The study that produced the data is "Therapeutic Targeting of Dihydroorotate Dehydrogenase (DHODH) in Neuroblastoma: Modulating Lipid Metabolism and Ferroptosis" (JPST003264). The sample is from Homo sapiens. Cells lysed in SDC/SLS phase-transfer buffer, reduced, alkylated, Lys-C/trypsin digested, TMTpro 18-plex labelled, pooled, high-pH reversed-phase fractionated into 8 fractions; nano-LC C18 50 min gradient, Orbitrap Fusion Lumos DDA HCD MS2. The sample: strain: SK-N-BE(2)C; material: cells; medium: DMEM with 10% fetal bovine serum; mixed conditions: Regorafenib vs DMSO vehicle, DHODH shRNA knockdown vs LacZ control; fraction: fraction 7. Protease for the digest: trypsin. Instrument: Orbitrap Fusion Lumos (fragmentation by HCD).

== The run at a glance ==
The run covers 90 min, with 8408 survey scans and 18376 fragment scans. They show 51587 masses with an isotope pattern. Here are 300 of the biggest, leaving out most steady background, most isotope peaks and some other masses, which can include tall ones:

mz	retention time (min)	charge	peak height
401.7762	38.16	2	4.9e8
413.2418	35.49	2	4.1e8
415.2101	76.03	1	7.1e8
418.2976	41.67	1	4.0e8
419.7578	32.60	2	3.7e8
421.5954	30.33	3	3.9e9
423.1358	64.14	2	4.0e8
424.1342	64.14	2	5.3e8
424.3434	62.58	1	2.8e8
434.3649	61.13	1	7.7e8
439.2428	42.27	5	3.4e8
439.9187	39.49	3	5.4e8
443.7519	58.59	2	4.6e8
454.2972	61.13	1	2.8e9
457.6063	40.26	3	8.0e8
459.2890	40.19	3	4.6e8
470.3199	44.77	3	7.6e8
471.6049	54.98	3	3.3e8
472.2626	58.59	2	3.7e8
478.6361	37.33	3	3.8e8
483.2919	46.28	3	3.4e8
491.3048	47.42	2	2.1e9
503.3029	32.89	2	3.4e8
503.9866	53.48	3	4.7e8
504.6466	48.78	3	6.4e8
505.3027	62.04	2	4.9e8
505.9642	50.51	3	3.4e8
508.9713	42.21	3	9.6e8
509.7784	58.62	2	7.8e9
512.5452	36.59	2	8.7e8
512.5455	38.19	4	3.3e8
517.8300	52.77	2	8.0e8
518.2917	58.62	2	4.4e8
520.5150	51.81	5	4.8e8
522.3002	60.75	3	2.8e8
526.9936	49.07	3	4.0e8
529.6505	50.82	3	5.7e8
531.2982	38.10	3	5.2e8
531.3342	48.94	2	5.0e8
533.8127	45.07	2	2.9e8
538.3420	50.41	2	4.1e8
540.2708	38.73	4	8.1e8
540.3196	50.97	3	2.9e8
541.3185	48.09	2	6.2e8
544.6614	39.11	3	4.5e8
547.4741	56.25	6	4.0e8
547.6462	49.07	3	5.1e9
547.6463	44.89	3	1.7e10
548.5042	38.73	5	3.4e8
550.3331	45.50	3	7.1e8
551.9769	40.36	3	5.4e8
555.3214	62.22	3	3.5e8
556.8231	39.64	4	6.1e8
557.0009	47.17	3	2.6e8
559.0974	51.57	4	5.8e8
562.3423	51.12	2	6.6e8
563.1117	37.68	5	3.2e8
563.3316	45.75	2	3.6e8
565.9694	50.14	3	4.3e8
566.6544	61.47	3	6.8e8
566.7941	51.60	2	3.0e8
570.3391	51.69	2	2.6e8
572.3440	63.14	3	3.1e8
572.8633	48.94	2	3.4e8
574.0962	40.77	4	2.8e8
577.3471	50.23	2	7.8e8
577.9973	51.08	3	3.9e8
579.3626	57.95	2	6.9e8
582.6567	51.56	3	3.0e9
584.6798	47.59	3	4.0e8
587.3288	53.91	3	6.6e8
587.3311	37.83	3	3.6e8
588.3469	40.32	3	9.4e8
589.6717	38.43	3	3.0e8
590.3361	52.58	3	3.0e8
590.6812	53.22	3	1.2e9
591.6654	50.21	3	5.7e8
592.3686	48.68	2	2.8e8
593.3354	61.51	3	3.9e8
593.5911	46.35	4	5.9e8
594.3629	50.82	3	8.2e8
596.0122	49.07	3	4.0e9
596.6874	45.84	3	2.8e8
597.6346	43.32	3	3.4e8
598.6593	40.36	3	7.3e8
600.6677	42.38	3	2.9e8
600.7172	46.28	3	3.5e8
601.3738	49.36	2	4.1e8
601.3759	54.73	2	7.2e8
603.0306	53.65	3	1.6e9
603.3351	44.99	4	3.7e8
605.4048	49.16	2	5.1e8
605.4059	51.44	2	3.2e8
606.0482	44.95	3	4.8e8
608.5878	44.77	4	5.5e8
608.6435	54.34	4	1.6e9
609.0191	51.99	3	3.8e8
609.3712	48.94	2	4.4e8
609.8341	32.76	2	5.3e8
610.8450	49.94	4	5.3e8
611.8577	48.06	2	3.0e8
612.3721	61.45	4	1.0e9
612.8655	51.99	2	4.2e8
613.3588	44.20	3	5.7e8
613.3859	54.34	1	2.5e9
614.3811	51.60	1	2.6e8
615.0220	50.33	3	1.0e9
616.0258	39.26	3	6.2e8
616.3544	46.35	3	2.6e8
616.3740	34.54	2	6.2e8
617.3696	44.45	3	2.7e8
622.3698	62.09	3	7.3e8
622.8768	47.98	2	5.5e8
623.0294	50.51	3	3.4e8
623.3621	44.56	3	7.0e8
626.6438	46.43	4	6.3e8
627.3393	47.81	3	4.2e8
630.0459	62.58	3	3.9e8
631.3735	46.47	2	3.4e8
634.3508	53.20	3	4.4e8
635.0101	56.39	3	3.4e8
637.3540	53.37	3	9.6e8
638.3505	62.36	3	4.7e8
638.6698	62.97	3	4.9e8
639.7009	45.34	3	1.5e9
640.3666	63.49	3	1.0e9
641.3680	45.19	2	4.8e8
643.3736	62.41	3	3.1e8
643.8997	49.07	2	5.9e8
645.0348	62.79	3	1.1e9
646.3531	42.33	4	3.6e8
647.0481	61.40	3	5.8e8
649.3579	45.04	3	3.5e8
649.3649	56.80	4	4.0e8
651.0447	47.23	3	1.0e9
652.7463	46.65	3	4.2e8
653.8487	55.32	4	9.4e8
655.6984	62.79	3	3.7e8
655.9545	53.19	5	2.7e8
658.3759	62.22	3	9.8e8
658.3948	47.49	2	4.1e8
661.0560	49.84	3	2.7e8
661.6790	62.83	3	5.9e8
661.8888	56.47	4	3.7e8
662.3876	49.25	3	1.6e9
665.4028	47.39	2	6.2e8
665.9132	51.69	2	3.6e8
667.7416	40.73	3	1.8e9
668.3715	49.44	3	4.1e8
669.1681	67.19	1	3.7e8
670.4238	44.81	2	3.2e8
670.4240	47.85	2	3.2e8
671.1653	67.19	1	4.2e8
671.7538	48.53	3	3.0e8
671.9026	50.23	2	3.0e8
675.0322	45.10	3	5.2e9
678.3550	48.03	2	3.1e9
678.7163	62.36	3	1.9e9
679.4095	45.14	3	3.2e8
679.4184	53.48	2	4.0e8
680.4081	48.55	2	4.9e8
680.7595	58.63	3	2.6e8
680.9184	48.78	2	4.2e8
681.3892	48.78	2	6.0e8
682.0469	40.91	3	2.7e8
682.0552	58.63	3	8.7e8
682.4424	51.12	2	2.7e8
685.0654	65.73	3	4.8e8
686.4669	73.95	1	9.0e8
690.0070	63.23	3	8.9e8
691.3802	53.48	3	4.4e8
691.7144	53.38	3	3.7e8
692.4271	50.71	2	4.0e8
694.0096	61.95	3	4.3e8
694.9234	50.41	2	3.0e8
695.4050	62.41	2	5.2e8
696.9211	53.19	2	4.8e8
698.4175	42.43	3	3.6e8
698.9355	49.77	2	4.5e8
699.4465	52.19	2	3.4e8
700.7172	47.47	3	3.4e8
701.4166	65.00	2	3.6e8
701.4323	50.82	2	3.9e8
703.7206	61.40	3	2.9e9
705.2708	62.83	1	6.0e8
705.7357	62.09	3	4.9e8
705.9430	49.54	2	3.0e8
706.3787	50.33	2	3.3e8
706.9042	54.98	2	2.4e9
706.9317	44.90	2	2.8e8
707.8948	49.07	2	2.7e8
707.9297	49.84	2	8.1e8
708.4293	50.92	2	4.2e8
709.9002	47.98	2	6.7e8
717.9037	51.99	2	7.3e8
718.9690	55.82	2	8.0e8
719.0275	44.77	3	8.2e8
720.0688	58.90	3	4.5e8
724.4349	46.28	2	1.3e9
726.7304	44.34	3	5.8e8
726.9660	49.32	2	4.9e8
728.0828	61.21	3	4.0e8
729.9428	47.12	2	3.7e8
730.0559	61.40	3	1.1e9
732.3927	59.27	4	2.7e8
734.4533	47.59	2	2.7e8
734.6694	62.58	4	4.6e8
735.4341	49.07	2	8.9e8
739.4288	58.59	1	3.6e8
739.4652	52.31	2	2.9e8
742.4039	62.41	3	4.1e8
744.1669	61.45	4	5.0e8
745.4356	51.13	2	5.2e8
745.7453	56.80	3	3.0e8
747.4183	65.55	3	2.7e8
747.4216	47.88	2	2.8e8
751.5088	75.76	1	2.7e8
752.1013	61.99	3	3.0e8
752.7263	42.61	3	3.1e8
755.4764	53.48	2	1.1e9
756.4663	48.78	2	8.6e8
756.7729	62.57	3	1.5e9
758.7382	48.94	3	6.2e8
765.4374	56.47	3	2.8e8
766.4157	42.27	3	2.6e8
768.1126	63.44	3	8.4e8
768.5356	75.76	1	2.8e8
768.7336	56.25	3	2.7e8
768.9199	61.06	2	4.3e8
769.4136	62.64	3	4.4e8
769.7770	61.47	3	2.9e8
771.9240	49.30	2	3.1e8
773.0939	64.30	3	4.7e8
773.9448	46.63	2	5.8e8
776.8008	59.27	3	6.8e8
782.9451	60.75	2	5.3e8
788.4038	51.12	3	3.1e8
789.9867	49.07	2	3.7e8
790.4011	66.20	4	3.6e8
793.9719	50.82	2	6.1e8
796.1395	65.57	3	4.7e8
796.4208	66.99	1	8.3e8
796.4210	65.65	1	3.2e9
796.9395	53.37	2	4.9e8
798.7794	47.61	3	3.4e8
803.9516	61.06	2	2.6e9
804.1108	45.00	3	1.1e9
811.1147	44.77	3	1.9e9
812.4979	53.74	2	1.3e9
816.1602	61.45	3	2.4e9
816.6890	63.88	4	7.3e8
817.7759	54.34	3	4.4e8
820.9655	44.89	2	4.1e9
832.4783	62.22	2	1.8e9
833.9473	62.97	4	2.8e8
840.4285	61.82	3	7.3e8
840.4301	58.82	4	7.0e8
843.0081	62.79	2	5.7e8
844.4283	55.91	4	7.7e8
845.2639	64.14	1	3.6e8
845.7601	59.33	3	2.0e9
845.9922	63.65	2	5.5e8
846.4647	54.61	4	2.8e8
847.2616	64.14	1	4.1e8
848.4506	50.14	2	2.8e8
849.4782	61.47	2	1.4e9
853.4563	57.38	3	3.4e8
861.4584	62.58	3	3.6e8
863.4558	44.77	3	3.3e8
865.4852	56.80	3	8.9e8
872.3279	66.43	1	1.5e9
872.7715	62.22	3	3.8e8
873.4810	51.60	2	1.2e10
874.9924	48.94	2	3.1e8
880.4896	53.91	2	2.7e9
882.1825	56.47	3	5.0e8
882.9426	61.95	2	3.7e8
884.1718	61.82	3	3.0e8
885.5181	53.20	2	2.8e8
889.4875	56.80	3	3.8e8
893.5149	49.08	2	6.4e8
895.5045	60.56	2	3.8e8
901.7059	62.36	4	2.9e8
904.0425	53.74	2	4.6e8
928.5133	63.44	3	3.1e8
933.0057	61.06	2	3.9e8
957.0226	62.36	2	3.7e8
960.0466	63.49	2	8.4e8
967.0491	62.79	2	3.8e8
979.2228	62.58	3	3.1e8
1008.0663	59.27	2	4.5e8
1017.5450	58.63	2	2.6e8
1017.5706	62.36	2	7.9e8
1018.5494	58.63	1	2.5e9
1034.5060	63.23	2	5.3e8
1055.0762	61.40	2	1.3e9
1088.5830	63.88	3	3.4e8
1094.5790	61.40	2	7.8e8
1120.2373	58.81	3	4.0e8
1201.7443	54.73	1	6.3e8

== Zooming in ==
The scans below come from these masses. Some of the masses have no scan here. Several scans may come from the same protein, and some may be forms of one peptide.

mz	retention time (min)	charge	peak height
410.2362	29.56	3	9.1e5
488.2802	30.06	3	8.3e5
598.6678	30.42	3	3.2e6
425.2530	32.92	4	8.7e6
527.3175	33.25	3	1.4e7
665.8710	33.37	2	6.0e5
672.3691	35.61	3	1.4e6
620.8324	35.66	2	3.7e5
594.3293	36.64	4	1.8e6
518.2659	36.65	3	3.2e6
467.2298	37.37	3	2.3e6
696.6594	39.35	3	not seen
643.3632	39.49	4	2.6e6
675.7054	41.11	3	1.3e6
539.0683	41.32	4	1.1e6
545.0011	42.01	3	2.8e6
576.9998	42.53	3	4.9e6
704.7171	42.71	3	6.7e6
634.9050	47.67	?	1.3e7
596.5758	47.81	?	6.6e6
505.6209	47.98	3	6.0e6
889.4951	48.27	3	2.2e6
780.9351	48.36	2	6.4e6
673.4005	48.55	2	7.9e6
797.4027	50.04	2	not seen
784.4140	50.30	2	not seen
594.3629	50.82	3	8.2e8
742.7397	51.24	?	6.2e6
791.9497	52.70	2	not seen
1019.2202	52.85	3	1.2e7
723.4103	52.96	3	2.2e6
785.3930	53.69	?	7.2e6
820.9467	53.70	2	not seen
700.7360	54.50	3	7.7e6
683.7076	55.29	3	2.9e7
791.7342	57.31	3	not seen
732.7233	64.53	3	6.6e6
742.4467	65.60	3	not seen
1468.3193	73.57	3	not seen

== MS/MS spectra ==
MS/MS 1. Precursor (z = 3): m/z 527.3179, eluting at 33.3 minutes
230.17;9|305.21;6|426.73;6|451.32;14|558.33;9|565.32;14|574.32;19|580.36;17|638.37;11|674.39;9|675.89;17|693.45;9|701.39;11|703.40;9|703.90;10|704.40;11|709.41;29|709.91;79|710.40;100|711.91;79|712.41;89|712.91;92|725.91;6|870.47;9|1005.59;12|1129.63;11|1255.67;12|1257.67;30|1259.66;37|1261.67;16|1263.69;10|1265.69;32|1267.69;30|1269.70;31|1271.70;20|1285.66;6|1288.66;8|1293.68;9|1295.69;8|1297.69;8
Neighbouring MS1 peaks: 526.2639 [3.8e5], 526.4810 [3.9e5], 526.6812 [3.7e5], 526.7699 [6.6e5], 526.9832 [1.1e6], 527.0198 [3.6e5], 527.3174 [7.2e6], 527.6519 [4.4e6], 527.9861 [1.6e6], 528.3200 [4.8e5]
Top candidate: (tmtpro)-NRPGSALEK(tmtpro)
How sure: firm, 99%
From: Cytochrome b-c1 complex subunit 1, mitochondrial (UQCRC1, P31930)
Peak assignments: 451.32 = y1; 580.36 = y2; 693.45 = y3; 1005.59 = y7; 1129.63 = b8; 565.32 = b8++; 558.33 = b2-NH3; 712.41 = b4-NH3; 870.47 = b6-NH3; 305.21 = intact tag

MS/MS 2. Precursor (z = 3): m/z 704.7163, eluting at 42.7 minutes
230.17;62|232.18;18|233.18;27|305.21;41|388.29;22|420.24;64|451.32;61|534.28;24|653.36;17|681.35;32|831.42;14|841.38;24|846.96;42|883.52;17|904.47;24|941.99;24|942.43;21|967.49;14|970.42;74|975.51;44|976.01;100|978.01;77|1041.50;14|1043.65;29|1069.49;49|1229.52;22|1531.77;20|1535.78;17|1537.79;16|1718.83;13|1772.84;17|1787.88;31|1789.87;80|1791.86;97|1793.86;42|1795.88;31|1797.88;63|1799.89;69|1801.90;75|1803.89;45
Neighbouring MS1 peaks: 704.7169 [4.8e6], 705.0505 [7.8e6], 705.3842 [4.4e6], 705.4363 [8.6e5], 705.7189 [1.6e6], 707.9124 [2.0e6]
Top candidate: (tmtpro)-DGGFC(cam)EVC(cam)K(tmtpro)K(tmtpro)
How sure: firm, 99%
From: Prosaposin (PSAP, P07602)
Peak assignments: 451.32 = y1; 1043.65 = y3; 846.96 = y9++; 420.24 = b1; 534.28 = b3; 681.35 = b4; 841.38 = b5; 970.42 = b6; 1069.49 = b7; 1229.52 = b8; 831.42 = b9++; 653.36 = a4; 942.43 = a6; 1041.50 = a7; 305.21 = intact tag

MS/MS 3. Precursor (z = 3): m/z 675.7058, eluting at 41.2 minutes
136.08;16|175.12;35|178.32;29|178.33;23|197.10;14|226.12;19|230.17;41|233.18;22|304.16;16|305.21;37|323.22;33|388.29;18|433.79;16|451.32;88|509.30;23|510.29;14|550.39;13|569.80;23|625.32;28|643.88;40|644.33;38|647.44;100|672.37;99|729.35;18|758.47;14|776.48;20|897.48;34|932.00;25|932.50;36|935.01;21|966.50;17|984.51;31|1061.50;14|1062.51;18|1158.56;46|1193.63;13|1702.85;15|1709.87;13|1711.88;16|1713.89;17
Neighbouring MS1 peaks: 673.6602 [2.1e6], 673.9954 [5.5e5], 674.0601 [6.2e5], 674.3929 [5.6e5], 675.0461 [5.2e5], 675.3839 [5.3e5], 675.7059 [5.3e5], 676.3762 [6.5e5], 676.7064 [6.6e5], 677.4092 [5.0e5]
Top candidate: (tmtpro)-GFYPQSHQEPVK(tmtpro)
How sure: firm, 99%
From: Ataxin-1-like (ATXN1L, P0C7T5)
Peak assignments: 451.32 = y1; 550.39 = y2; 647.44 = y3; 776.48 = y4; 509.30 = b2; 672.37 = b3; 897.48 = b5; 984.51 = b6; 625.32 = b8++; 758.47 = y4-H2O; 966.50 = b6-H2O; 226.12 = int PQ; 136.08 = imm(Y); 305.21 = intact tag

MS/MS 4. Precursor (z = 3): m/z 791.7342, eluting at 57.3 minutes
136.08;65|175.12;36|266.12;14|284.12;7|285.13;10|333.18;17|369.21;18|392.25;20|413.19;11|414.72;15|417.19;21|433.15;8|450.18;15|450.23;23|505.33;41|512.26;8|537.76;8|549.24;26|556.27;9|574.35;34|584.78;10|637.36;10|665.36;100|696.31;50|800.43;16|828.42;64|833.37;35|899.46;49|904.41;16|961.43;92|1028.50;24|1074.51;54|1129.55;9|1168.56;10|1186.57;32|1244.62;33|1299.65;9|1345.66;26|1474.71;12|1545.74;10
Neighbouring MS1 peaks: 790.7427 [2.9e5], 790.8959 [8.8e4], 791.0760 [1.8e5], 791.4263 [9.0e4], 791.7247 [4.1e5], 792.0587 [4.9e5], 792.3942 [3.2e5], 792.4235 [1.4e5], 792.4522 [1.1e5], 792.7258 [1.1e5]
Top candidate: (tmtpro)-SIC(cam)YAETGLLGAHFVC(cam)DR
How sure: good, 90%
From: Cytochrome b-c1 complex subunit 1, mitochondrial (UQCRC1, P31930)
Peak assignments: 175.12 = y1; 450.18 = y3; 549.24 = y4; 696.31 = y5; 833.37 = y6; 417.19 = y6++; 904.41 = y7; 961.43 = y8; 1074.51 = y9; 537.76 = y9++; 1244.62 = y11; 1345.66 = y12; 1474.71 = y13; 1545.74 = y14; 392.25 = b1; 505.33 = b2; 665.36 = b3; 828.42 = b4; 899.46 = b5; 1028.50 = b6; 1129.55 = b7; 1186.57 = b8; 1299.65 = b9; 433.15 = y3-NH3; 1168.56 = b8-H2O; 637.36 = a3; 800.43 = a4; 266.12 = int GAH; 285.13 = int HF; 413.19 = int GAHF; 136.08 = imm(Y)

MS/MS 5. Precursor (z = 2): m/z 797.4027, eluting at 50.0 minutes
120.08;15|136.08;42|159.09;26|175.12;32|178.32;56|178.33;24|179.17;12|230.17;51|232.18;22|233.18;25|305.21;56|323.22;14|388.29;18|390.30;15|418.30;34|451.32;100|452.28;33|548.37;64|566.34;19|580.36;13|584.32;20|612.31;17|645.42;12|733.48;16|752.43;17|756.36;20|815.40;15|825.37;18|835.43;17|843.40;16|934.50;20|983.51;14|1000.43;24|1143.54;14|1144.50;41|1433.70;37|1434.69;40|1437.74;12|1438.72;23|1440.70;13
Top candidate: unknown
Part of the spectrum fits: (tmtpro)-FC(cam)SGSWDK(tmtpro), 2+, precursor 797.91. Ions: 451.32 = y1; 566.34 = y2; 612.31 = b2; 752.43 = y3; 756.36 = b4; 843.40 = b5; 983.51 = y6; 1143.54 = y7; 1144.50 = b7

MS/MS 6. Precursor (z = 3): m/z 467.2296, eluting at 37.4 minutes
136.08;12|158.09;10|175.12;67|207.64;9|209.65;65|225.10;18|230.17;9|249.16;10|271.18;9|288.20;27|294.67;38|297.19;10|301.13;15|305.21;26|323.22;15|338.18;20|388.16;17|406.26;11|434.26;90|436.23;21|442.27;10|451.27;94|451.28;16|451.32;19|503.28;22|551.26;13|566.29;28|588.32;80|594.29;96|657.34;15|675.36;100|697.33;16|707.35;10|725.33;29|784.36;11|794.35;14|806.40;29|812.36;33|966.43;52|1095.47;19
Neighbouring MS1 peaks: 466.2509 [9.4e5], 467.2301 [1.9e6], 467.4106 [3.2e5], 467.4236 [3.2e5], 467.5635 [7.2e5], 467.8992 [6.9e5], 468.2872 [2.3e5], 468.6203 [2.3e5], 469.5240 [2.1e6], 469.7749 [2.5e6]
Top candidate: (tmtpro)-EC(cam)MSHYLR
How sure: firm, 99%
From: Gamma-tubulin complex component 3 (TUBGCP3, Q96CW5)
Peak assignments: 175.12 = y1; 288.20 = y2; 451.27 = y3; 588.32 = y4; 294.67 = y4++; 675.36 = y5; 338.18 = y5++; 806.40 = y6; 966.43 = y7; 434.26 = b1; 594.29 = b2; 725.33 = b3; 812.36 = b4; 158.09 = y1-NH3; 271.18 = y2-NH3; 657.34 = y5-H2O; 794.35 = b4-H2O; 406.26 = a1; 566.29 = a2; 697.33 = a3; 784.36 = a4; 225.10 = int SH; 301.13 = int HY; 388.16 = int SHY; 136.08 = imm(Y); 305.21 = intact tag

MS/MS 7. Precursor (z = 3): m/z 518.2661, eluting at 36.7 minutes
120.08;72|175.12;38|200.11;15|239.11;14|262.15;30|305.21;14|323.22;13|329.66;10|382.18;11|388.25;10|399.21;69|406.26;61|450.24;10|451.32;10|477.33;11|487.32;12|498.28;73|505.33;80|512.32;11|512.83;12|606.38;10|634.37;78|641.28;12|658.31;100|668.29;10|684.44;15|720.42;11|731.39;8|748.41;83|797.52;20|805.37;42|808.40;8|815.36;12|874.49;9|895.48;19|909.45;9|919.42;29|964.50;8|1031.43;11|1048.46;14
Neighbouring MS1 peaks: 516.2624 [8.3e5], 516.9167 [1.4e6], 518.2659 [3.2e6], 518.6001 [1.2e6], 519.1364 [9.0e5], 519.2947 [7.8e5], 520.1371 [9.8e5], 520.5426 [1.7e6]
Top candidate: (tmtpro)-TVENFC(cam)VHSR
How sure: firm, 99%
From: Peptidylprolyl isomerase domain and WD repeat-containing protein 1 (PPWD1, Q96BP3)
Peak assignments: 175.12 = y1; 262.15 = y2; 399.21 = y3; 200.11 = y3++; 498.28 = y4; 658.31 = y5; 329.66 = y5++; 805.37 = y6; 919.42 = y7; 1048.46 = y8; 406.26 = b1; 505.33 = b2; 634.37 = b3; 748.41 = b4; 895.48 = b5; 382.18 = y3-NH3; 641.28 = y5-NH3; 1031.43 = y8-NH3; 487.32 = b2-H2O; 731.39 = b4-NH3; 477.33 = a2; 606.38 = a3; 720.42 = a4; 120.08 = imm(F); 305.21 = intact tag

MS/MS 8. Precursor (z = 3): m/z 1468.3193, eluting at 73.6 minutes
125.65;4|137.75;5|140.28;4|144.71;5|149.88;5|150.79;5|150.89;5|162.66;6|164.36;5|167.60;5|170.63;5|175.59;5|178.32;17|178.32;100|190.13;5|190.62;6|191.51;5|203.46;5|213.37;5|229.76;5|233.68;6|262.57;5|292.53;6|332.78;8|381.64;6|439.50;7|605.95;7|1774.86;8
Top candidate: none found

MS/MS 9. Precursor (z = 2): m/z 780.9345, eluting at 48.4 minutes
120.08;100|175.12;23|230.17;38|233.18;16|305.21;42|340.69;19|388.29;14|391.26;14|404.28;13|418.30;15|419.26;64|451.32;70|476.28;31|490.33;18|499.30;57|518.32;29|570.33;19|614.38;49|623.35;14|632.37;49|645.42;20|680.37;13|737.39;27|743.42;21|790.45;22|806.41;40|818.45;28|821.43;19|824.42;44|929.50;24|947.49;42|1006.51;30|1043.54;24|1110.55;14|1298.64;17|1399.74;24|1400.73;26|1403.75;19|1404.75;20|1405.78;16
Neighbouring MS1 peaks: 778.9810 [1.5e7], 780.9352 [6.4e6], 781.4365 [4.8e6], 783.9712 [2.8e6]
Top candidate: (tmtpro)-NVNWEYK(tmtpro)
How sure: firm, 99%
From: Peptidylprolyl isomerase domain and WD repeat-containing protein 1 (PPWD1, Q96BP3)
Peak assignments: 451.32 = y1; 614.38 = y2; 743.42 = y3; 929.50 = y4; 1043.54 = y5; 419.26 = b1; 518.32 = b2; 632.37 = b3; 818.45 = b4; 947.49 = b5; 1110.55 = b6; 391.26 = a1; 490.33 = a2; 790.45 = a4; 305.21 = intact tag

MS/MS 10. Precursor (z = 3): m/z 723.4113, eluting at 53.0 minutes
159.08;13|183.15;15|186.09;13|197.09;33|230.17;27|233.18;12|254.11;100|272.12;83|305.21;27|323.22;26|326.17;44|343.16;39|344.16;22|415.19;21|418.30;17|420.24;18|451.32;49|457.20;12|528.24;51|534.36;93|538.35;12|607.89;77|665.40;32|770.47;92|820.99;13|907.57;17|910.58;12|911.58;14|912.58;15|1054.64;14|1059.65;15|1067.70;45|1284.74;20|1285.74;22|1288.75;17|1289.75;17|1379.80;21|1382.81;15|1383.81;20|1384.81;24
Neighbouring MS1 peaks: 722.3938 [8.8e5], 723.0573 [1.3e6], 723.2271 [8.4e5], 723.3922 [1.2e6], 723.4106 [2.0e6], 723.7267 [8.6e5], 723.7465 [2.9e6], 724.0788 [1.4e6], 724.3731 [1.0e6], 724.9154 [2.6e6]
Top candidate: (ac)-ATGANATPLDFPSK(tmtpro)K(tmtpro)
How sure: firm, 98%
From: Splicing factor 1 (SF1, Q15637)
Peak assignments: 451.32 = y1; 1067.70 = y4; 534.36 = y4++; 607.89 = y5++; 665.40 = y6++; 770.47 = y8++; 820.99 = y9++; 272.12 = b3; 343.16 = b4; 457.20 = b5; 528.24 = b6; 197.09 = b2-H2O; 254.11 = b3-H2O; 159.08 = int TG; 186.09 = int AN; 326.17 = int PLD; 344.16 = int TGAN; 305.21 = intact tag

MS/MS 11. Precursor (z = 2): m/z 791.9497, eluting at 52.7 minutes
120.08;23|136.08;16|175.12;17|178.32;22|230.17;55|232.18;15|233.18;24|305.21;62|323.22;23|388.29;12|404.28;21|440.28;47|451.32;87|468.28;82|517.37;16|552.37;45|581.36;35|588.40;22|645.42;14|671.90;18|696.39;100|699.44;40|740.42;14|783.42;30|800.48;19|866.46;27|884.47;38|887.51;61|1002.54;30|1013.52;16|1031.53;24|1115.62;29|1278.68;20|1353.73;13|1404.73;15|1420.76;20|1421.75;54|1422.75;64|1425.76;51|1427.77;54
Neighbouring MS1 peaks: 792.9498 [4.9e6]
Top candidate: (tmtpro)-YLDSTFTK(tmtpro)
How sure: firm, 99%
From: Coagulation factor V (F5, P12259)
Peak assignments: 451.32 = y1; 552.37 = y2; 699.44 = y3; 800.48 = y4; 887.51 = y5; 1002.54 = y6; 1115.62 = y7; 468.28 = b1; 581.36 = b2; 696.39 = b3; 783.42 = b4; 884.47 = b5; 1031.53 = b6; 866.46 = b5-H2O; 1013.52 = b6-H2O; 440.28 = a1; 120.08 = imm(F); 136.08 = imm(Y); 305.21 = intact tag

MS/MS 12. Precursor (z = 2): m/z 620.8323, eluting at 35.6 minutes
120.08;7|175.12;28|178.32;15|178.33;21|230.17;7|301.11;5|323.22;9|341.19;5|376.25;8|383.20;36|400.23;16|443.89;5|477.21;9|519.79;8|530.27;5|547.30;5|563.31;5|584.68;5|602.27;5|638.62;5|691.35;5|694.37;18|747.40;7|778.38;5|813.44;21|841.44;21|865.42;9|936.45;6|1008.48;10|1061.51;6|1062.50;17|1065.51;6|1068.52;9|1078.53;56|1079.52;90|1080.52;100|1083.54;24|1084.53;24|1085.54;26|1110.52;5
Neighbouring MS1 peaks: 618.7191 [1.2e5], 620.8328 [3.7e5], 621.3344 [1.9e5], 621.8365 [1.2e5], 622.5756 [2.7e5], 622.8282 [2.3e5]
Top candidate: (tmtpro)-ASSSGFPGAR
How sure: firm, 99%
From: Mitogen-activated protein kinase kinase kinase 1 (MAP3K1, Q13233)
Peak assignments: 175.12 = y1; 400.23 = y4; 547.30 = y5; 691.35 = y7; 778.38 = y8; 865.42 = y9; 376.25 = b1; 694.37 = b5; 841.44 = b6; 383.20 = y4-NH3; 530.27 = y5-NH3; 813.44 = a6; 120.08 = imm(F)

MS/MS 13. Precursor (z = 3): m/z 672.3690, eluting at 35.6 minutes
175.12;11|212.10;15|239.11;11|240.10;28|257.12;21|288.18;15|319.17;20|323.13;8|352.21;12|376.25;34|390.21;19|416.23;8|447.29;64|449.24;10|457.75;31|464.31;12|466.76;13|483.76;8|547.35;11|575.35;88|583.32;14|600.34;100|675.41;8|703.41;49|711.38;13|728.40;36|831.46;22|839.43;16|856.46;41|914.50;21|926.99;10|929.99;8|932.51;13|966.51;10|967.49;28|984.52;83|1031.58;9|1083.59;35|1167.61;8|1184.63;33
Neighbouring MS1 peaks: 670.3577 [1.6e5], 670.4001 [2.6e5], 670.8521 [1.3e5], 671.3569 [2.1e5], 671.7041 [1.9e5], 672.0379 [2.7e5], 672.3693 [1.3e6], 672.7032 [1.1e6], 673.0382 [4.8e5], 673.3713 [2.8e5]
Top candidate: (tmtpro)-AAQQQTVQQQPLAGSR
How sure: firm, 99%
From: Mitogen-activated protein kinase kinase kinase 1 (MAP3K1, Q13233)
Peak assignments: 175.12 = y1; 319.17 = y3; 390.21 = y4; 600.34 = y6; 728.40 = y7; 856.46 = y8; 984.52 = y9; 1083.59 = y10; 1184.63 = y11; 376.25 = b1; 447.29 = b2; 575.35 = b3; 703.41 = b4; 831.46 = b5; 932.51 = b6; 1031.58 = b7; 583.32 = y6-NH3; 711.38 = y7-NH3; 839.43 = y8-NH3; 966.51 = y9-H2O; 967.49 = y9-NH3; 483.76 = y9-H2O++; 1167.61 = y11-NH3; 914.50 = b6-H2O; 547.35 = a3; 675.41 = a4; 257.12 = int QQ

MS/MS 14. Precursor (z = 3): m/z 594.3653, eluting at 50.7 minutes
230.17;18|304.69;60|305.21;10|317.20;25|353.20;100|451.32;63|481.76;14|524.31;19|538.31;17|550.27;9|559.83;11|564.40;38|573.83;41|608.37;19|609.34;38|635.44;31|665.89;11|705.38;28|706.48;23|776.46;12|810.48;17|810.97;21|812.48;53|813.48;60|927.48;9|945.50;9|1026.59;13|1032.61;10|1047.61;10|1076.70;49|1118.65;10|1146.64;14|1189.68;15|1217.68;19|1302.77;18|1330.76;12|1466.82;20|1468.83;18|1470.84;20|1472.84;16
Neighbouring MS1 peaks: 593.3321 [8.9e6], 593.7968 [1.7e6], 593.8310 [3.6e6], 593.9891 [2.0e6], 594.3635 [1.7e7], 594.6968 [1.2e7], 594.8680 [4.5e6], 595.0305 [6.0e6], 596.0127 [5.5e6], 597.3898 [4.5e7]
Top candidate: (tmtpro)-ERDARTLLAK(tmtpro)
How sure: tentative, 55%
Could also be: (tmtpro)-ERDARTLALK(tmtpro), speculative, 10%
From: Nucleolin (NCL, P19338), if the peptide is right
Peak assignments (best match): 451.32 = y1; 635.44 = y3; 1076.70 = y7; 705.38 = b3; 353.20 = b3++; 1146.64 = b7; 573.83 = b7++; 1330.76 = b9; 665.89 = b9++; 1118.65 = a7; 1302.77 = a9; 305.21 = intact tag

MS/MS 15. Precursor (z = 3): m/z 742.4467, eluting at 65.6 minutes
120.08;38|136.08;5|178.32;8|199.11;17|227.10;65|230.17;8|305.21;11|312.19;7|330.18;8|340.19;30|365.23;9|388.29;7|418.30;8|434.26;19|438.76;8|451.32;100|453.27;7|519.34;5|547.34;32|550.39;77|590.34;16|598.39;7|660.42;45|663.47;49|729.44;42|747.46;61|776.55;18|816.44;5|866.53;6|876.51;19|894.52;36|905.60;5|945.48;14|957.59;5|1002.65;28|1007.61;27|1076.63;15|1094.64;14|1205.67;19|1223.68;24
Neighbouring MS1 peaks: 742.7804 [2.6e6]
Top candidate: (tmtpro)-ELISFLSEPEILVK(tmtpro)
How sure: firm, 99%
From: RAB7A-interacting MON1-CCZ1 complex subunit 1 (RIMOC1, A6NDU8)
Peak assignments: 451.32 = y1; 550.39 = y2; 663.47 = y3; 776.55 = y4; 905.60 = y5; 1002.65 = y6; 434.26 = b1; 547.34 = b2; 660.42 = b3; 747.46 = b4; 894.52 = b5; 1007.61 = b6; 1094.64 = b7; 1223.68 = b8; 729.44 = b4-H2O; 876.51 = b5-H2O; 1076.63 = b7-H2O; 1205.67 = b8-H2O; 519.34 = a2; 866.53 = a5; 199.11 = int EP-CO; 227.10 = int EP; 340.19 = int PEI; 453.27 = int PEIL; 120.08 = imm(F); 305.21 = intact tag

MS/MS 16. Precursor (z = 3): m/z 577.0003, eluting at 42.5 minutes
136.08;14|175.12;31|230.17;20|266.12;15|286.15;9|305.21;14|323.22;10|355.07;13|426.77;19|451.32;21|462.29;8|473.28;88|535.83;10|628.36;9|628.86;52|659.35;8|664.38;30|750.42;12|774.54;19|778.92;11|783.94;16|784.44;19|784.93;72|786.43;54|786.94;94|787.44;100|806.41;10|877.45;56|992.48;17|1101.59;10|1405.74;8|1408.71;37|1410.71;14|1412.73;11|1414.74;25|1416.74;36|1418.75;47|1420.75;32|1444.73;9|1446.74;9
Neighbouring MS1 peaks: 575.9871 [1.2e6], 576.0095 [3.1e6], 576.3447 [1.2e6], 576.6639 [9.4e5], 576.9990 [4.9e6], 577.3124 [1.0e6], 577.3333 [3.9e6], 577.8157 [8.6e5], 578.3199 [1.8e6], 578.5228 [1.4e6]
Top candidate: (tmtpro)-K(tmtpro)DAFADAVQR
How sure: firm, 99%
From: Far upstream element-binding protein 2 (KHSRP, Q92945)
Peak assignments: 175.12 = y1; 473.28 = y4; 659.35 = y6; 806.41 = y7; 877.45 = y8; 992.48 = y9; 426.77 = b2++; 462.29 = b3++; 535.83 = b4++; 628.86 = b6++; 664.38 = b7++; 286.15 = y2-NH3; 305.21 = intact tag

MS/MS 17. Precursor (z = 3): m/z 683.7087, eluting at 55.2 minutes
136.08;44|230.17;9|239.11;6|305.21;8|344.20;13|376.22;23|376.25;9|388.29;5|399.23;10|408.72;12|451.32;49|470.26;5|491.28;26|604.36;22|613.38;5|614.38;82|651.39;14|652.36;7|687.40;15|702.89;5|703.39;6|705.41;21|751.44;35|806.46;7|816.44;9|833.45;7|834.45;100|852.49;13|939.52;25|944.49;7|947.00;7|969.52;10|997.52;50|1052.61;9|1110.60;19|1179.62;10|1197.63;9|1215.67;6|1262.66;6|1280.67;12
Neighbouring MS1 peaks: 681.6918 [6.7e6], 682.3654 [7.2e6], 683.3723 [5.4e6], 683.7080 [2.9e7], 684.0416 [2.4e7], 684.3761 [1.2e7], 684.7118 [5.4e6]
Top candidate: (tmtpro)-ADLTEYLSTHYK(tmtpro)
How sure: firm, 99%
From: Cytochrome b-c1 complex subunit 1, mitochondrial (UQCRC1, P31930)
Peak assignments: 451.32 = y1; 614.38 = y2; 751.44 = y3; 376.22 = y3++; 852.49 = y4; 939.52 = y5; 470.26 = y5++; 1052.61 = y6; 1215.67 = y7; 376.25 = b1; 491.28 = b2; 604.36 = b3; 705.41 = b4; 834.45 = b5; 997.52 = b6; 1110.60 = b7; 1197.63 = b8; 687.40 = b4-H2O; 816.44 = b5-H2O; 1179.62 = b8-H2O; 1280.67 = b9-H2O; 806.46 = a5; 969.52 = a6; 239.11 = int TH; 136.08 = imm(Y); 305.21 = intact tag

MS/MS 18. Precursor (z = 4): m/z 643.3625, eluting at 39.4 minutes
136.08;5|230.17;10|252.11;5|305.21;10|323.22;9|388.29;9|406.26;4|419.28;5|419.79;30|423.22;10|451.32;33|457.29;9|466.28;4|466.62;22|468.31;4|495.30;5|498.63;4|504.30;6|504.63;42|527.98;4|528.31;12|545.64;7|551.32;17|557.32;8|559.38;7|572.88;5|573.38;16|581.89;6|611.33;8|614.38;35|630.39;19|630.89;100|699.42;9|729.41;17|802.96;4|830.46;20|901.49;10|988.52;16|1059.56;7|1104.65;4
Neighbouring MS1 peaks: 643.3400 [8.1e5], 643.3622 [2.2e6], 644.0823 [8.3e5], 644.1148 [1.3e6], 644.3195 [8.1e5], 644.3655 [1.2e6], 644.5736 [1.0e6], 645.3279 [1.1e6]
Top candidate: (tmtpro)-TK(tmtpro)PPLDHNASATDYK(tmtpro)
How sure: firm, 99%
From: Supervillin (SVIL, O95425)
Peak assignments: 451.32 = y1; 614.38 = y2; 729.41 = y3; 830.46 = y4; 901.49 = y5; 988.52 = y6; 1059.56 = y7; 406.26 = b1; 419.79 = b2++; 468.31 = b3++; 573.38 = b5++; 630.89 = b6++; 699.42 = b7++; 466.62 = b7+++; 504.63 = b8+++; 528.31 = b9+++; 557.32 = b10+++; 252.11 = int HN; 423.22 = int PPLD; 136.08 = imm(Y); 305.21 = intact tag

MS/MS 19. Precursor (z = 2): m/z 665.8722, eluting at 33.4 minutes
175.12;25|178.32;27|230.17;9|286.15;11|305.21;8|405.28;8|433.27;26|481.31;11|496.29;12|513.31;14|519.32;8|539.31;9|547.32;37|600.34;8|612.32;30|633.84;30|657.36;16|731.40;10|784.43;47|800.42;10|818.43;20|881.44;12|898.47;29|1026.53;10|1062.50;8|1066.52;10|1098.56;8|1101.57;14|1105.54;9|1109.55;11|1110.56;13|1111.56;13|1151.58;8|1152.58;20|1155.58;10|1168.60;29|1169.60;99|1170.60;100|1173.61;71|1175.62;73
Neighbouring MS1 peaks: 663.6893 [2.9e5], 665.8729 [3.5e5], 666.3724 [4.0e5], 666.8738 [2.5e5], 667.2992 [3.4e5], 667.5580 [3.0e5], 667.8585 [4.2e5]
Top candidate: (tmtpro)-QNPSSPLQR
How sure: firm, 99%
From: Protein GOLM2 (GOLM2, Q6P4E1)
Peak assignments: 175.12 = y1; 513.31 = y4; 600.34 = y5; 784.43 = y7; 898.47 = y8; 433.27 = b1; 547.32 = b2; 731.40 = b4; 818.43 = b5; 286.15 = y2-NH3; 496.29 = y4-NH3; 881.44 = y8-NH3; 800.42 = b5-H2O; 405.28 = a1; 519.32 = a2; 657.36 = prec-NH3++; 305.21 = intact tag

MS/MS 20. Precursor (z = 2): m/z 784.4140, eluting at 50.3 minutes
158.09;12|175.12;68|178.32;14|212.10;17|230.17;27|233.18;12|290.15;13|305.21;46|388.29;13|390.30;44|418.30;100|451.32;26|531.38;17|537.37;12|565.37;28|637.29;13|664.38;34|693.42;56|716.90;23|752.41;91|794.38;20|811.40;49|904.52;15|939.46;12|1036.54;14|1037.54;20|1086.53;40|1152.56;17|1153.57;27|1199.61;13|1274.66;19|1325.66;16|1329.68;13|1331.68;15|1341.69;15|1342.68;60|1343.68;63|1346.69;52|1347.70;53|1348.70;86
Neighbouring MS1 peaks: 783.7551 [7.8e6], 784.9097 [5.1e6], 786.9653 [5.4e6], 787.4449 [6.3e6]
Top candidate: (tmtpro)-LFQPNLNM(ox)DR
How sure: firm, 99%
From: Branched-chain-amino-acid aminotransferase, cytosolic (BCAT1, P54687)
Peak assignments: 175.12 = y1; 290.15 = y2; 418.30 = b1; 565.37 = b2; 693.42 = b3; 904.52 = b5; 158.09 = y1-NH3; 811.40 = y7-CH4SO; 939.46 = y8-CH4SO; 1086.53 = y9-CH4SO; 390.30 = a1; 537.37 = a2; 752.41 = prec-CH4SO++; 305.21 = intact tag

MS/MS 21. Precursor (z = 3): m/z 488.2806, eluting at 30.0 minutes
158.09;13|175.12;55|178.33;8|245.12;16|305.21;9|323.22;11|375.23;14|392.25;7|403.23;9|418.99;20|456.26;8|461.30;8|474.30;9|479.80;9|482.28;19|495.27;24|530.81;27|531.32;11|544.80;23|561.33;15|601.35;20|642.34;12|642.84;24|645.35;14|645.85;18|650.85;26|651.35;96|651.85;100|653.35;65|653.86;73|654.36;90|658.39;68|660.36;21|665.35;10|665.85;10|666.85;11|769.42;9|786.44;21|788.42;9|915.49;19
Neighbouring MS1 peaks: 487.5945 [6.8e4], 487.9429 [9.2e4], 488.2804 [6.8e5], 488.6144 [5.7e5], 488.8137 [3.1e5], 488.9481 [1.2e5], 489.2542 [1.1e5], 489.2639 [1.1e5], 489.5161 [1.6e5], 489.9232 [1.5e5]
Top candidate: (tmtpro)-SREQPSVLSR
How sure: firm, 99%
From: Leucine zipper protein 1 (LUZP1, Q86V48)
Peak assignments: 175.12 = y1; 375.23 = y3; 474.30 = y4; 561.33 = y5; 658.39 = y6; 786.44 = y7; 915.49 = y8; 392.25 = b1; 403.23 = b4++; 495.27 = b6++; 544.80 = b7++; 601.35 = b8++; 158.09 = y1-NH3; 245.12 = y2-NH3; 769.42 = y7-NH3; 531.32 = b2-NH3; 660.36 = b3-NH3; 788.42 = b4-NH3; 482.28 = prec-H2O+++; 305.21 = intact tag

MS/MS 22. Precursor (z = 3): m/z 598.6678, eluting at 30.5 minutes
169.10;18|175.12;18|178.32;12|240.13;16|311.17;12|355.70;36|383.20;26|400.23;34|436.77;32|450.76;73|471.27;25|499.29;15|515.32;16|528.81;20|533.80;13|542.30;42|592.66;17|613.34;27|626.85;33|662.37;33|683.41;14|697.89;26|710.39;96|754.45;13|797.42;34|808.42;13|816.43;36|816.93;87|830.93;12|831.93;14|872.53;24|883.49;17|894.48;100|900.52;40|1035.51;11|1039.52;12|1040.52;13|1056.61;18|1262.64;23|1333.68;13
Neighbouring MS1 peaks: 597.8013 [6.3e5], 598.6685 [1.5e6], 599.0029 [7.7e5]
Top candidate: (tmtpro)-RAPAAEPSPAAAPAGR
How sure: firm, 99%
From: Mitogen-activated protein kinase kinase kinase 1 (MAP3K1, Q13233)
Peak assignments: 175.12 = y1; 400.23 = y4; 471.27 = y5; 542.30 = y6; 613.34 = y7; 710.39 = y8; 355.70 = y8++; 797.42 = y9; 894.48 = y10; 1262.64 = y14; 1333.68 = y15; 900.52 = b6; 450.76 = b6++; 499.29 = b7++; 626.85 = b10++; 662.37 = b11++; 697.89 = b12++; 383.20 = y4-NH3; 515.32 = b2-NH3; 683.41 = b4-NH3; 754.45 = b5-NH3; 883.49 = b6-NH3; 533.80 = b8-H2O++; 872.53 = a6; 592.66 = prec-H2O+++; 169.10 = int AP; 240.13 = int APA; 311.17 = int APAA

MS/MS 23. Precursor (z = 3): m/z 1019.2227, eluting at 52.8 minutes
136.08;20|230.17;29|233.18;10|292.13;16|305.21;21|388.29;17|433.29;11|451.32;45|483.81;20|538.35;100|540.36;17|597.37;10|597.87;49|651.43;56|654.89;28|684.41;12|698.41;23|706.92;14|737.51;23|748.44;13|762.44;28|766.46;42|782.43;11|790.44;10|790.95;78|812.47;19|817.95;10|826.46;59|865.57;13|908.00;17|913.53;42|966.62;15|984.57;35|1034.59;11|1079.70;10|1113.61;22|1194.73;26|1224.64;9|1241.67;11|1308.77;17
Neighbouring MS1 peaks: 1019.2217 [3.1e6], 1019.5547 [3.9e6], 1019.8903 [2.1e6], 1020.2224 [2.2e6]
Top candidate: (tmtpro)-K(tmtpro)QTIDNSQGAYQEAFDISK(tmtpro)
How sure: firm, 99%
From: 14-3-3 protein theta (YWHAQ, P27348)
Peak assignments: 451.32 = y1; 538.35 = y2; 651.43 = y3; 766.46 = y4; 913.53 = y5; 984.57 = y6; 1113.61 = y7; 1241.67 = y8; 737.51 = b1; 865.57 = b2; 433.29 = b2++; 966.62 = b3; 483.81 = b3++; 1079.70 = b4; 540.36 = b4++; 1194.73 = b5; 597.87 = b5++; 1308.77 = b6; 654.89 = b6++; 698.41 = b7++; 762.44 = b8++; 790.95 = b9++; 826.46 = b10++; 908.00 = b11++; 1224.64 = y8-NH3; 782.43 = b9-NH3++; 817.95 = b10-NH3++; 292.13 = int YQ; 136.08 = imm(Y); 305.21 = intact tag

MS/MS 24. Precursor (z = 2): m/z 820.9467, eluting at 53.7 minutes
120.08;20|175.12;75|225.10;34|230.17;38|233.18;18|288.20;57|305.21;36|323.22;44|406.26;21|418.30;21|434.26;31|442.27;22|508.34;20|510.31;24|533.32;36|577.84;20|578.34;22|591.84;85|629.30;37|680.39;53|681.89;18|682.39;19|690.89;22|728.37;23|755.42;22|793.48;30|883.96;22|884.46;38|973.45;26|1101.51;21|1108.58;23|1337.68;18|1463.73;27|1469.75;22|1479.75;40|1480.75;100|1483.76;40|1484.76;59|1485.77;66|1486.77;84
Top candidate: (tmtpro)-TQSINSAFAELR
How sure: good, 90%
From: Heart- and neural crest derivatives-expressed protein 2 (HAND2, P61296)
Peak assignments: 175.12 = y1; 288.20 = y2; 406.26 = b1; 120.08 = imm(F); 305.21 = intact tag

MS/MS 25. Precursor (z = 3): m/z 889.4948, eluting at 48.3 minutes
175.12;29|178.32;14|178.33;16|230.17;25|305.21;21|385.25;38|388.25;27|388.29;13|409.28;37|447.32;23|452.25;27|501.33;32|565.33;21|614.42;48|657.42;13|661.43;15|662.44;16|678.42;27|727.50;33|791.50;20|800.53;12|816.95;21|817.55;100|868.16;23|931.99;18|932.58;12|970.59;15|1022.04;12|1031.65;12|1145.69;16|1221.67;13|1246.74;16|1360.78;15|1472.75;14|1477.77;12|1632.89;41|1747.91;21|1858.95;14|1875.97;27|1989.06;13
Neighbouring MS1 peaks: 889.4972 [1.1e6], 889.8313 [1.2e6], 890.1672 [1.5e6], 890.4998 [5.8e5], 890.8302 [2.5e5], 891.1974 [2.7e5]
Top candidate: (tmtpro)-M(ox)ILIQDGSQNTNVDK(tmtpro)PLR
How sure: firm, 99%
From: Far upstream element-binding protein 2 (KHSRP, Q92945)
Peak assignments: 175.12 = y1; 385.25 = y3; 817.55 = y4; 409.28 = y4++; 932.58 = y5; 1031.65 = y6; 1145.69 = y7; 1246.74 = y8; 1360.78 = y9; 1632.89 = y12; 816.95 = y12++; 1747.91 = y13; 1875.97 = y14; 1989.06 = y15; 452.25 = b1; 565.33 = b2; 678.42 = b3; 791.50 = b4; 800.53 = y4-NH3; 1858.95 = y14-NH3; 501.33 = b2-CH4SO; 614.42 = b3-CH4SO; 727.50 = b4-CH4SO; 970.59 = b6-CH4SO; 868.16 = prec-CH4SO+++; 305.21 = intact tag

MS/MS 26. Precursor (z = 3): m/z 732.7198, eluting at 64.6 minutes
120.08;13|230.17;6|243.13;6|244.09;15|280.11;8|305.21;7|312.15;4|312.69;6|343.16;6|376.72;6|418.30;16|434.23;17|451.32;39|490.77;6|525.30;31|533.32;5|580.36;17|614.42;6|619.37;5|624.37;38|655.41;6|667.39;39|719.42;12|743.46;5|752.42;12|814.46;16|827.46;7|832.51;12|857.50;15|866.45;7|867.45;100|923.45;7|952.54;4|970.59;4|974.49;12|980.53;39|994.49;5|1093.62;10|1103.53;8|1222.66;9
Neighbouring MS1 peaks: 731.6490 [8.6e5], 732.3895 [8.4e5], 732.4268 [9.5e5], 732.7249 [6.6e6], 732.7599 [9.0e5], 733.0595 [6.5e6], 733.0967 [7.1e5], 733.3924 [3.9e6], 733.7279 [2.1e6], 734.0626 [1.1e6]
Top candidate: (tmtpro)-GYVQDLLEC(cam)FSEK(tmtpro)
How sure: firm, 99%
From: PAX3- and PAX7-binding protein 1 (PAXBP1, Q9Y5B6)
Peak assignments: 451.32 = y1; 580.36 = y2; 667.39 = y3; 814.46 = y4; 974.49 = y5; 1103.53 = y6; 525.30 = b2; 624.37 = b3; 752.42 = b4; 867.45 = b5; 980.53 = b6; 1093.62 = b7; 1222.66 = b8; 952.54 = a6; 243.13 = int LE; 244.09 = int QD; 343.16 = int VQD; 120.08 = imm(F); 305.21 = intact tag

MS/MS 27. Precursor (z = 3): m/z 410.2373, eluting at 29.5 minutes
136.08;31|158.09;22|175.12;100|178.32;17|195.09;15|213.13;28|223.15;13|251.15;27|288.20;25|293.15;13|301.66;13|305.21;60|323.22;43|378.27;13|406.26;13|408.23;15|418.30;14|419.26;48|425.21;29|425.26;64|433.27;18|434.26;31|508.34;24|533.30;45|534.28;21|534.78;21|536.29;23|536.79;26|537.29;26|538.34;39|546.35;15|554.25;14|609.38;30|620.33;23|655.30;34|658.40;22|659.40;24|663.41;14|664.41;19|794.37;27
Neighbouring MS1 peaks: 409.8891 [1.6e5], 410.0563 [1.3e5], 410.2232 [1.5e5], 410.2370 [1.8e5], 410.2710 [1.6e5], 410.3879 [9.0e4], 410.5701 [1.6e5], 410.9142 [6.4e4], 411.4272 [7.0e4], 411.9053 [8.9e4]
Top candidate: (tmtpro)-NNSAIHIR
How sure: good, 90%
From: Ribonuclease P protein subunit p20 (POP7, O75817)
Peak assignments: 175.12 = y1; 288.20 = y2; 425.26 = y3; 213.13 = y3++; 538.34 = y4; 609.38 = y5; 419.26 = b1; 533.30 = b2; 620.33 = b3; 158.09 = y1-NH3; 408.23 = y3-NH3; 223.15 = int IH-CO; 251.15 = int IH; 305.21 = intact tag

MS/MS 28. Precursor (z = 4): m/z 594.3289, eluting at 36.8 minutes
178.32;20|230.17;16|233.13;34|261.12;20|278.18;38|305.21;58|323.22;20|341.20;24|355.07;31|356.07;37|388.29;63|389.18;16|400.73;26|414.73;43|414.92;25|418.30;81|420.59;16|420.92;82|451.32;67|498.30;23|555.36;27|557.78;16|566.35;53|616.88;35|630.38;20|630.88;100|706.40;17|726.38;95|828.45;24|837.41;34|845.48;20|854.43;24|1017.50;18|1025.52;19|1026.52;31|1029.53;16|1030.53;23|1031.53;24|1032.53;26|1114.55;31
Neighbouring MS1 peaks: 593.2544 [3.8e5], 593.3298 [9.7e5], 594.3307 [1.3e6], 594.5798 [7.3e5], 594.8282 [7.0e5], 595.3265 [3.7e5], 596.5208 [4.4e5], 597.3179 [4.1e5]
Top candidate: (tmtpro)-LHSGEK(tmtpro)PYQC(cam)DK(tmtpro)
How sure: firm, 99%
From: Zinc finger E-box-binding homeobox 1 (ZEB1, P37275) (or a close relative)
Peak assignments: 451.32 = y1; 566.35 = y2; 726.38 = y3; 854.43 = y4; 1017.50 = y5; 1114.55 = y6; 557.78 = y6++; 418.30 = b1; 555.36 = b2; 278.18 = b2++; 828.45 = b5; 414.73 = b5++; 630.88 = b6++; 420.92 = b6+++; 837.41 = y4-NH3; 341.20 = b4-H2O++; 233.13 = int PY-CO; 261.12 = int PY; 389.18 = int PYQ; 706.40 = int SGEK(tmtpro); 305.21 = intact tag

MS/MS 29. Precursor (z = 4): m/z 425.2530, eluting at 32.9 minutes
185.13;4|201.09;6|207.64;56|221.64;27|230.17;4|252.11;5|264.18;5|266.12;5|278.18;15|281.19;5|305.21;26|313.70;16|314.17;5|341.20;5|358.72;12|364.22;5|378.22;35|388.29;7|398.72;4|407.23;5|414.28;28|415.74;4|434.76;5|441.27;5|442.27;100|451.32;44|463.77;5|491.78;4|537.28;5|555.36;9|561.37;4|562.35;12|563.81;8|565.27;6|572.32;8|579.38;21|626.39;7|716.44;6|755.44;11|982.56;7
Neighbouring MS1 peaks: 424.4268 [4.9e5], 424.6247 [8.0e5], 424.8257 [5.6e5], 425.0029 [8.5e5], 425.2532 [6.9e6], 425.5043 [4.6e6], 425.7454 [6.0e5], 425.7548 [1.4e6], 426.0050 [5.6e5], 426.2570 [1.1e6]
Top candidate: (tmtpro)-HLAELNHQK(tmtpro)
How sure: firm, 99%
From: Prosaposin (PSAP, P07602)
Peak assignments: 451.32 = y1; 579.38 = y2; 716.44 = y3; 358.72 = y3++; 415.74 = y4++; 572.32 = y7++; 442.27 = b1; 221.64 = b1++; 555.36 = b2; 278.18 = b2++; 626.39 = b3; 313.70 = b3++; 755.44 = b4; 378.22 = b4++; 434.76 = b5++; 982.56 = b6; 491.78 = b6++; 561.37 = y2-H2O; 562.35 = y2-NH3; 407.23 = y4-NH3++; 463.77 = y5-NH3++; 563.81 = y7-NH3++; 414.28 = a1; 185.13 = int LA; 201.09 = int AE; 252.11 = int NH; 266.12 = int HQ; 314.17 = int LAE; 305.21 = intact tag

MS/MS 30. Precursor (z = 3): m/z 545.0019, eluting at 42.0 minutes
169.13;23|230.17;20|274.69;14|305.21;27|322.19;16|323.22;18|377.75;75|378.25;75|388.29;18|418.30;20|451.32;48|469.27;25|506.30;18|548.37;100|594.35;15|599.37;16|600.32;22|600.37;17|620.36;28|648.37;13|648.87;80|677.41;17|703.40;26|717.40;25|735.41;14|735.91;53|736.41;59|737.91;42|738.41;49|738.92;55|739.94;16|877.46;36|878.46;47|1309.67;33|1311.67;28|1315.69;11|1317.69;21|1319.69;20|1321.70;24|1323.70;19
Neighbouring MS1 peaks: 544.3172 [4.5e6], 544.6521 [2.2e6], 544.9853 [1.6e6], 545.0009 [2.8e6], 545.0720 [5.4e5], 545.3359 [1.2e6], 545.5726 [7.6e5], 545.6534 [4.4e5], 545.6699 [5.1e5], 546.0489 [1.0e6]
Top candidate: (tmtpro)-GRVPELPEK(tmtpro)
How sure: fair, 75%
Could also be: (tmtpro)-GRVPELEPK(tmtpro), speculative, 15%
From: Zinc finger CCCH domain-containing protein 13 (ZC3H13, Q5T200), if the peptide is right
Peak assignments (best match): 451.32 = y1; 677.41 = y3; 600.37 = b3-NH3; 305.21 = intact tag

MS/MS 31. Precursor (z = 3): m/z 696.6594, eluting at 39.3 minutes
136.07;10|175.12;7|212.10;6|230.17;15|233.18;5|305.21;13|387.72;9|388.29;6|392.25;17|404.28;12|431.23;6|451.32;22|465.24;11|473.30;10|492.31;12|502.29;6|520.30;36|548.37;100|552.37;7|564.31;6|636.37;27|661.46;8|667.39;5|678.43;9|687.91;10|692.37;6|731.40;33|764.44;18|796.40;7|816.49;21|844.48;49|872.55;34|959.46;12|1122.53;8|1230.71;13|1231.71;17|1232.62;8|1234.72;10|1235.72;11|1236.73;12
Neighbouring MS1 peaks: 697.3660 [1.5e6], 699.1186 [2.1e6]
Top candidate: (tmtpro)-VC(cam)QNC(cam)YYNLQHER
How sure: good, 90%
From: WD repeat and FYVE domain-containing protein 3 (WDFY3, Q8IZQ1)
Peak assignments: 175.12 = y1; 796.40 = y6; 959.46 = y7; 1122.53 = y8; 404.28 = b1; 564.31 = b2; 692.37 = b3; 136.07 = imm(Y); 305.21 = intact tag

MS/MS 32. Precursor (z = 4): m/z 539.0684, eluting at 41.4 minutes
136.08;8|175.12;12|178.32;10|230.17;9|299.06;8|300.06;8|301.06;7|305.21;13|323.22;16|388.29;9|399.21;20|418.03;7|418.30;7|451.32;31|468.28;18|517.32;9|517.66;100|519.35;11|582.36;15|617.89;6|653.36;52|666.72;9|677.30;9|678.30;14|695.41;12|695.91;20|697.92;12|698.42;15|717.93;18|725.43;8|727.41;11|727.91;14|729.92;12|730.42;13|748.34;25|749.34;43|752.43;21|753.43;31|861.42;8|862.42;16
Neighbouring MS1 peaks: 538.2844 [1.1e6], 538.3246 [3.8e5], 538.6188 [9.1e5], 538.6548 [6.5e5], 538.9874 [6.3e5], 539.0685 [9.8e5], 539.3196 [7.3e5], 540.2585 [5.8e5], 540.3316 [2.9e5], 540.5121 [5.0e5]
Top candidate: (tmtpro)-LTPADK(tmtpro)AEHMK(tmtpro)
How sure: good, 90%
From: Lipid droplet-regulating VLDL assembly factor AUP1 (AUP1, Q9Y679)
Peak assignments: 451.32 = y1; 582.36 = y2; 418.30 = b1; 519.35 = b2; 617.89 = b6++; 717.93 = b8++; 305.21 = intact tag
Probably co-isolated: (tmtpro)-YANVIAYDHSR, 3+, precursor 538.28. Ions: 175.12 = y1; 399.21 = y3; 653.36 = b3; 677.30 = y5; 748.34 = y6; 752.43 = b4; 861.42 = y7

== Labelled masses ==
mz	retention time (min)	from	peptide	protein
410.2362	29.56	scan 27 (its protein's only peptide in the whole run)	(tmtpro)-NNSAIHIR	POP7 (rests on one peptide)
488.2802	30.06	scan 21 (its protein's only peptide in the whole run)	(tmtpro)-SREQPSVLSR	LUZP1 (rests on one peptide)
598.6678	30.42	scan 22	(tmtpro)-RAPAAEPSPAAAPAGR	MAP3K1
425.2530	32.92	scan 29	(tmtpro)-HLAELNHQK(tmtpro)	PSAP
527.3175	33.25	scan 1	(tmtpro)-NRPGSALEK(tmtpro)	UQCRC1
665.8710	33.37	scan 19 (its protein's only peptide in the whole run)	(tmtpro)-QNPSSPLQR	GOLM2 (rests on one peptide)
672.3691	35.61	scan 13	(tmtpro)-AAQQQTVQQQPLAGSR	MAP3K1
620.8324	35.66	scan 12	(tmtpro)-ASSSGFPGAR	MAP3K1
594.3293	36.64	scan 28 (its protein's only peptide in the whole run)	(tmtpro)-LHSGEK(tmtpro)PYQC(cam)DK(tmtpro)	ZEB1 (or a close relative) (rests on one peptide)
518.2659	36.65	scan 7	(tmtpro)-TVENFC(cam)VHSR	PPWD1
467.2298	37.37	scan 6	(tmtpro)-EC(cam)MSHYLR	TUBGCP3
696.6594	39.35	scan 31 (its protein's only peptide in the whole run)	(tmtpro)-VC(cam)QNC(cam)YYNLQHER	WDFY3 (rests on one peptide)
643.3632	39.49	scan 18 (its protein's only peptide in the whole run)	(tmtpro)-TK(tmtpro)PPLDHNASATDYK(tmtpro)	SVIL (rests on one peptide)
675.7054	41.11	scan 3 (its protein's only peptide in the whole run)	(tmtpro)-GFYPQSHQEPVK(tmtpro)	ATXN1L (rests on one peptide)
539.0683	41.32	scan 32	(tmtpro)-LTPADK(tmtpro)AEHMK(tmtpro)	AUP1
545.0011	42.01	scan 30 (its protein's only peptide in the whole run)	(tmtpro)-GRVPELPEK(tmtpro) (uncertain)	ZC3H13, if the peptide is right (rests on one peptide)
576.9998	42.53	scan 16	(tmtpro)-K(tmtpro)DAFADAVQR	KHSRP
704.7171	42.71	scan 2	(tmtpro)-DGGFC(cam)EVC(cam)K(tmtpro)K(tmtpro)	PSAP
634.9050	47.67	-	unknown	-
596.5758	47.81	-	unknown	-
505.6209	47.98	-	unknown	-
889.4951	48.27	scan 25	(tmtpro)-M(ox)ILIQDGSQNTNVDK(tmtpro)PLR	KHSRP
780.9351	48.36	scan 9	(tmtpro)-NVNWEYK(tmtpro)	PPWD1
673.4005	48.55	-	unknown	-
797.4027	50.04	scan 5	unknown	-
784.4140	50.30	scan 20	(tmtpro)-LFQPNLNM(ox)DR	BCAT1
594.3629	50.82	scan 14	(tmtpro)-ERDARTLLAK(tmtpro) (uncertain)	NCL, if the peptide is right
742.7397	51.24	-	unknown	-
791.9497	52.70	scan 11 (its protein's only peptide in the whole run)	(tmtpro)-YLDSTFTK(tmtpro)	F5 (rests on one peptide)
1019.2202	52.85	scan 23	(tmtpro)-K(tmtpro)QTIDNSQGAYQEAFDISK(tmtpro)	YWHAQ
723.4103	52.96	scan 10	(ac)-ATGANATPLDFPSK(tmtpro)K(tmtpro)	SF1
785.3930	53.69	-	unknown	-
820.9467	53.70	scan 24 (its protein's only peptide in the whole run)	(tmtpro)-TQSINSAFAELR	HAND2 (rests on one peptide)
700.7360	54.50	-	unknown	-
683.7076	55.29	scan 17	(tmtpro)-ADLTEYLSTHYK(tmtpro)	UQCRC1
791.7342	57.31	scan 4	(tmtpro)-SIC(cam)YAETGLLGAHFVC(cam)DR	UQCRC1
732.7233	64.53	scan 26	(tmtpro)-GYVQDLLEC(cam)FSEK(tmtpro)	PAXBP1
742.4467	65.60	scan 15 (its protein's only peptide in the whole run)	(tmtpro)-ELISFLSEPEILVK(tmtpro)	RIMOC1 (rests on one peptide)
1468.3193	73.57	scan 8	unknown	-

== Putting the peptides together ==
- Scans 1, 4 and 17: 3 peptides of Cytochrome b-c1 complex subunit 1, mitochondrial (UQCRC1, P31930). These scans cover residues 103-111, 214-225 and 345-362 of its 480 residues.
- Scans 2 and 29: 2 peptides of Prosaposin (PSAP, P07602). These scans cover residues 144-152 and 405-414 of its 524 residues.
- Scans 7 and 9: 2 peptides of Peptidylprolyl isomerase domain and WD repeat-containing protein 1 (PPWD1, Q96BP3). These scans cover residues 262-268 and 515-524 of its 646 residues.
- Scans 12, 13 and 22: 3 peptides of Mitogen-activated protein kinase kinase kinase 1 (MAP3K1, Q13233). These scans cover residues 9-18, 147-162 and 517-532 of its 1512 residues.
- Scans 16 and 25: 2 peptides of Far upstream element-binding protein 2 (KHSRP, Q92945). These scans cover residues 71-80 and 267-284 of its 711 residues.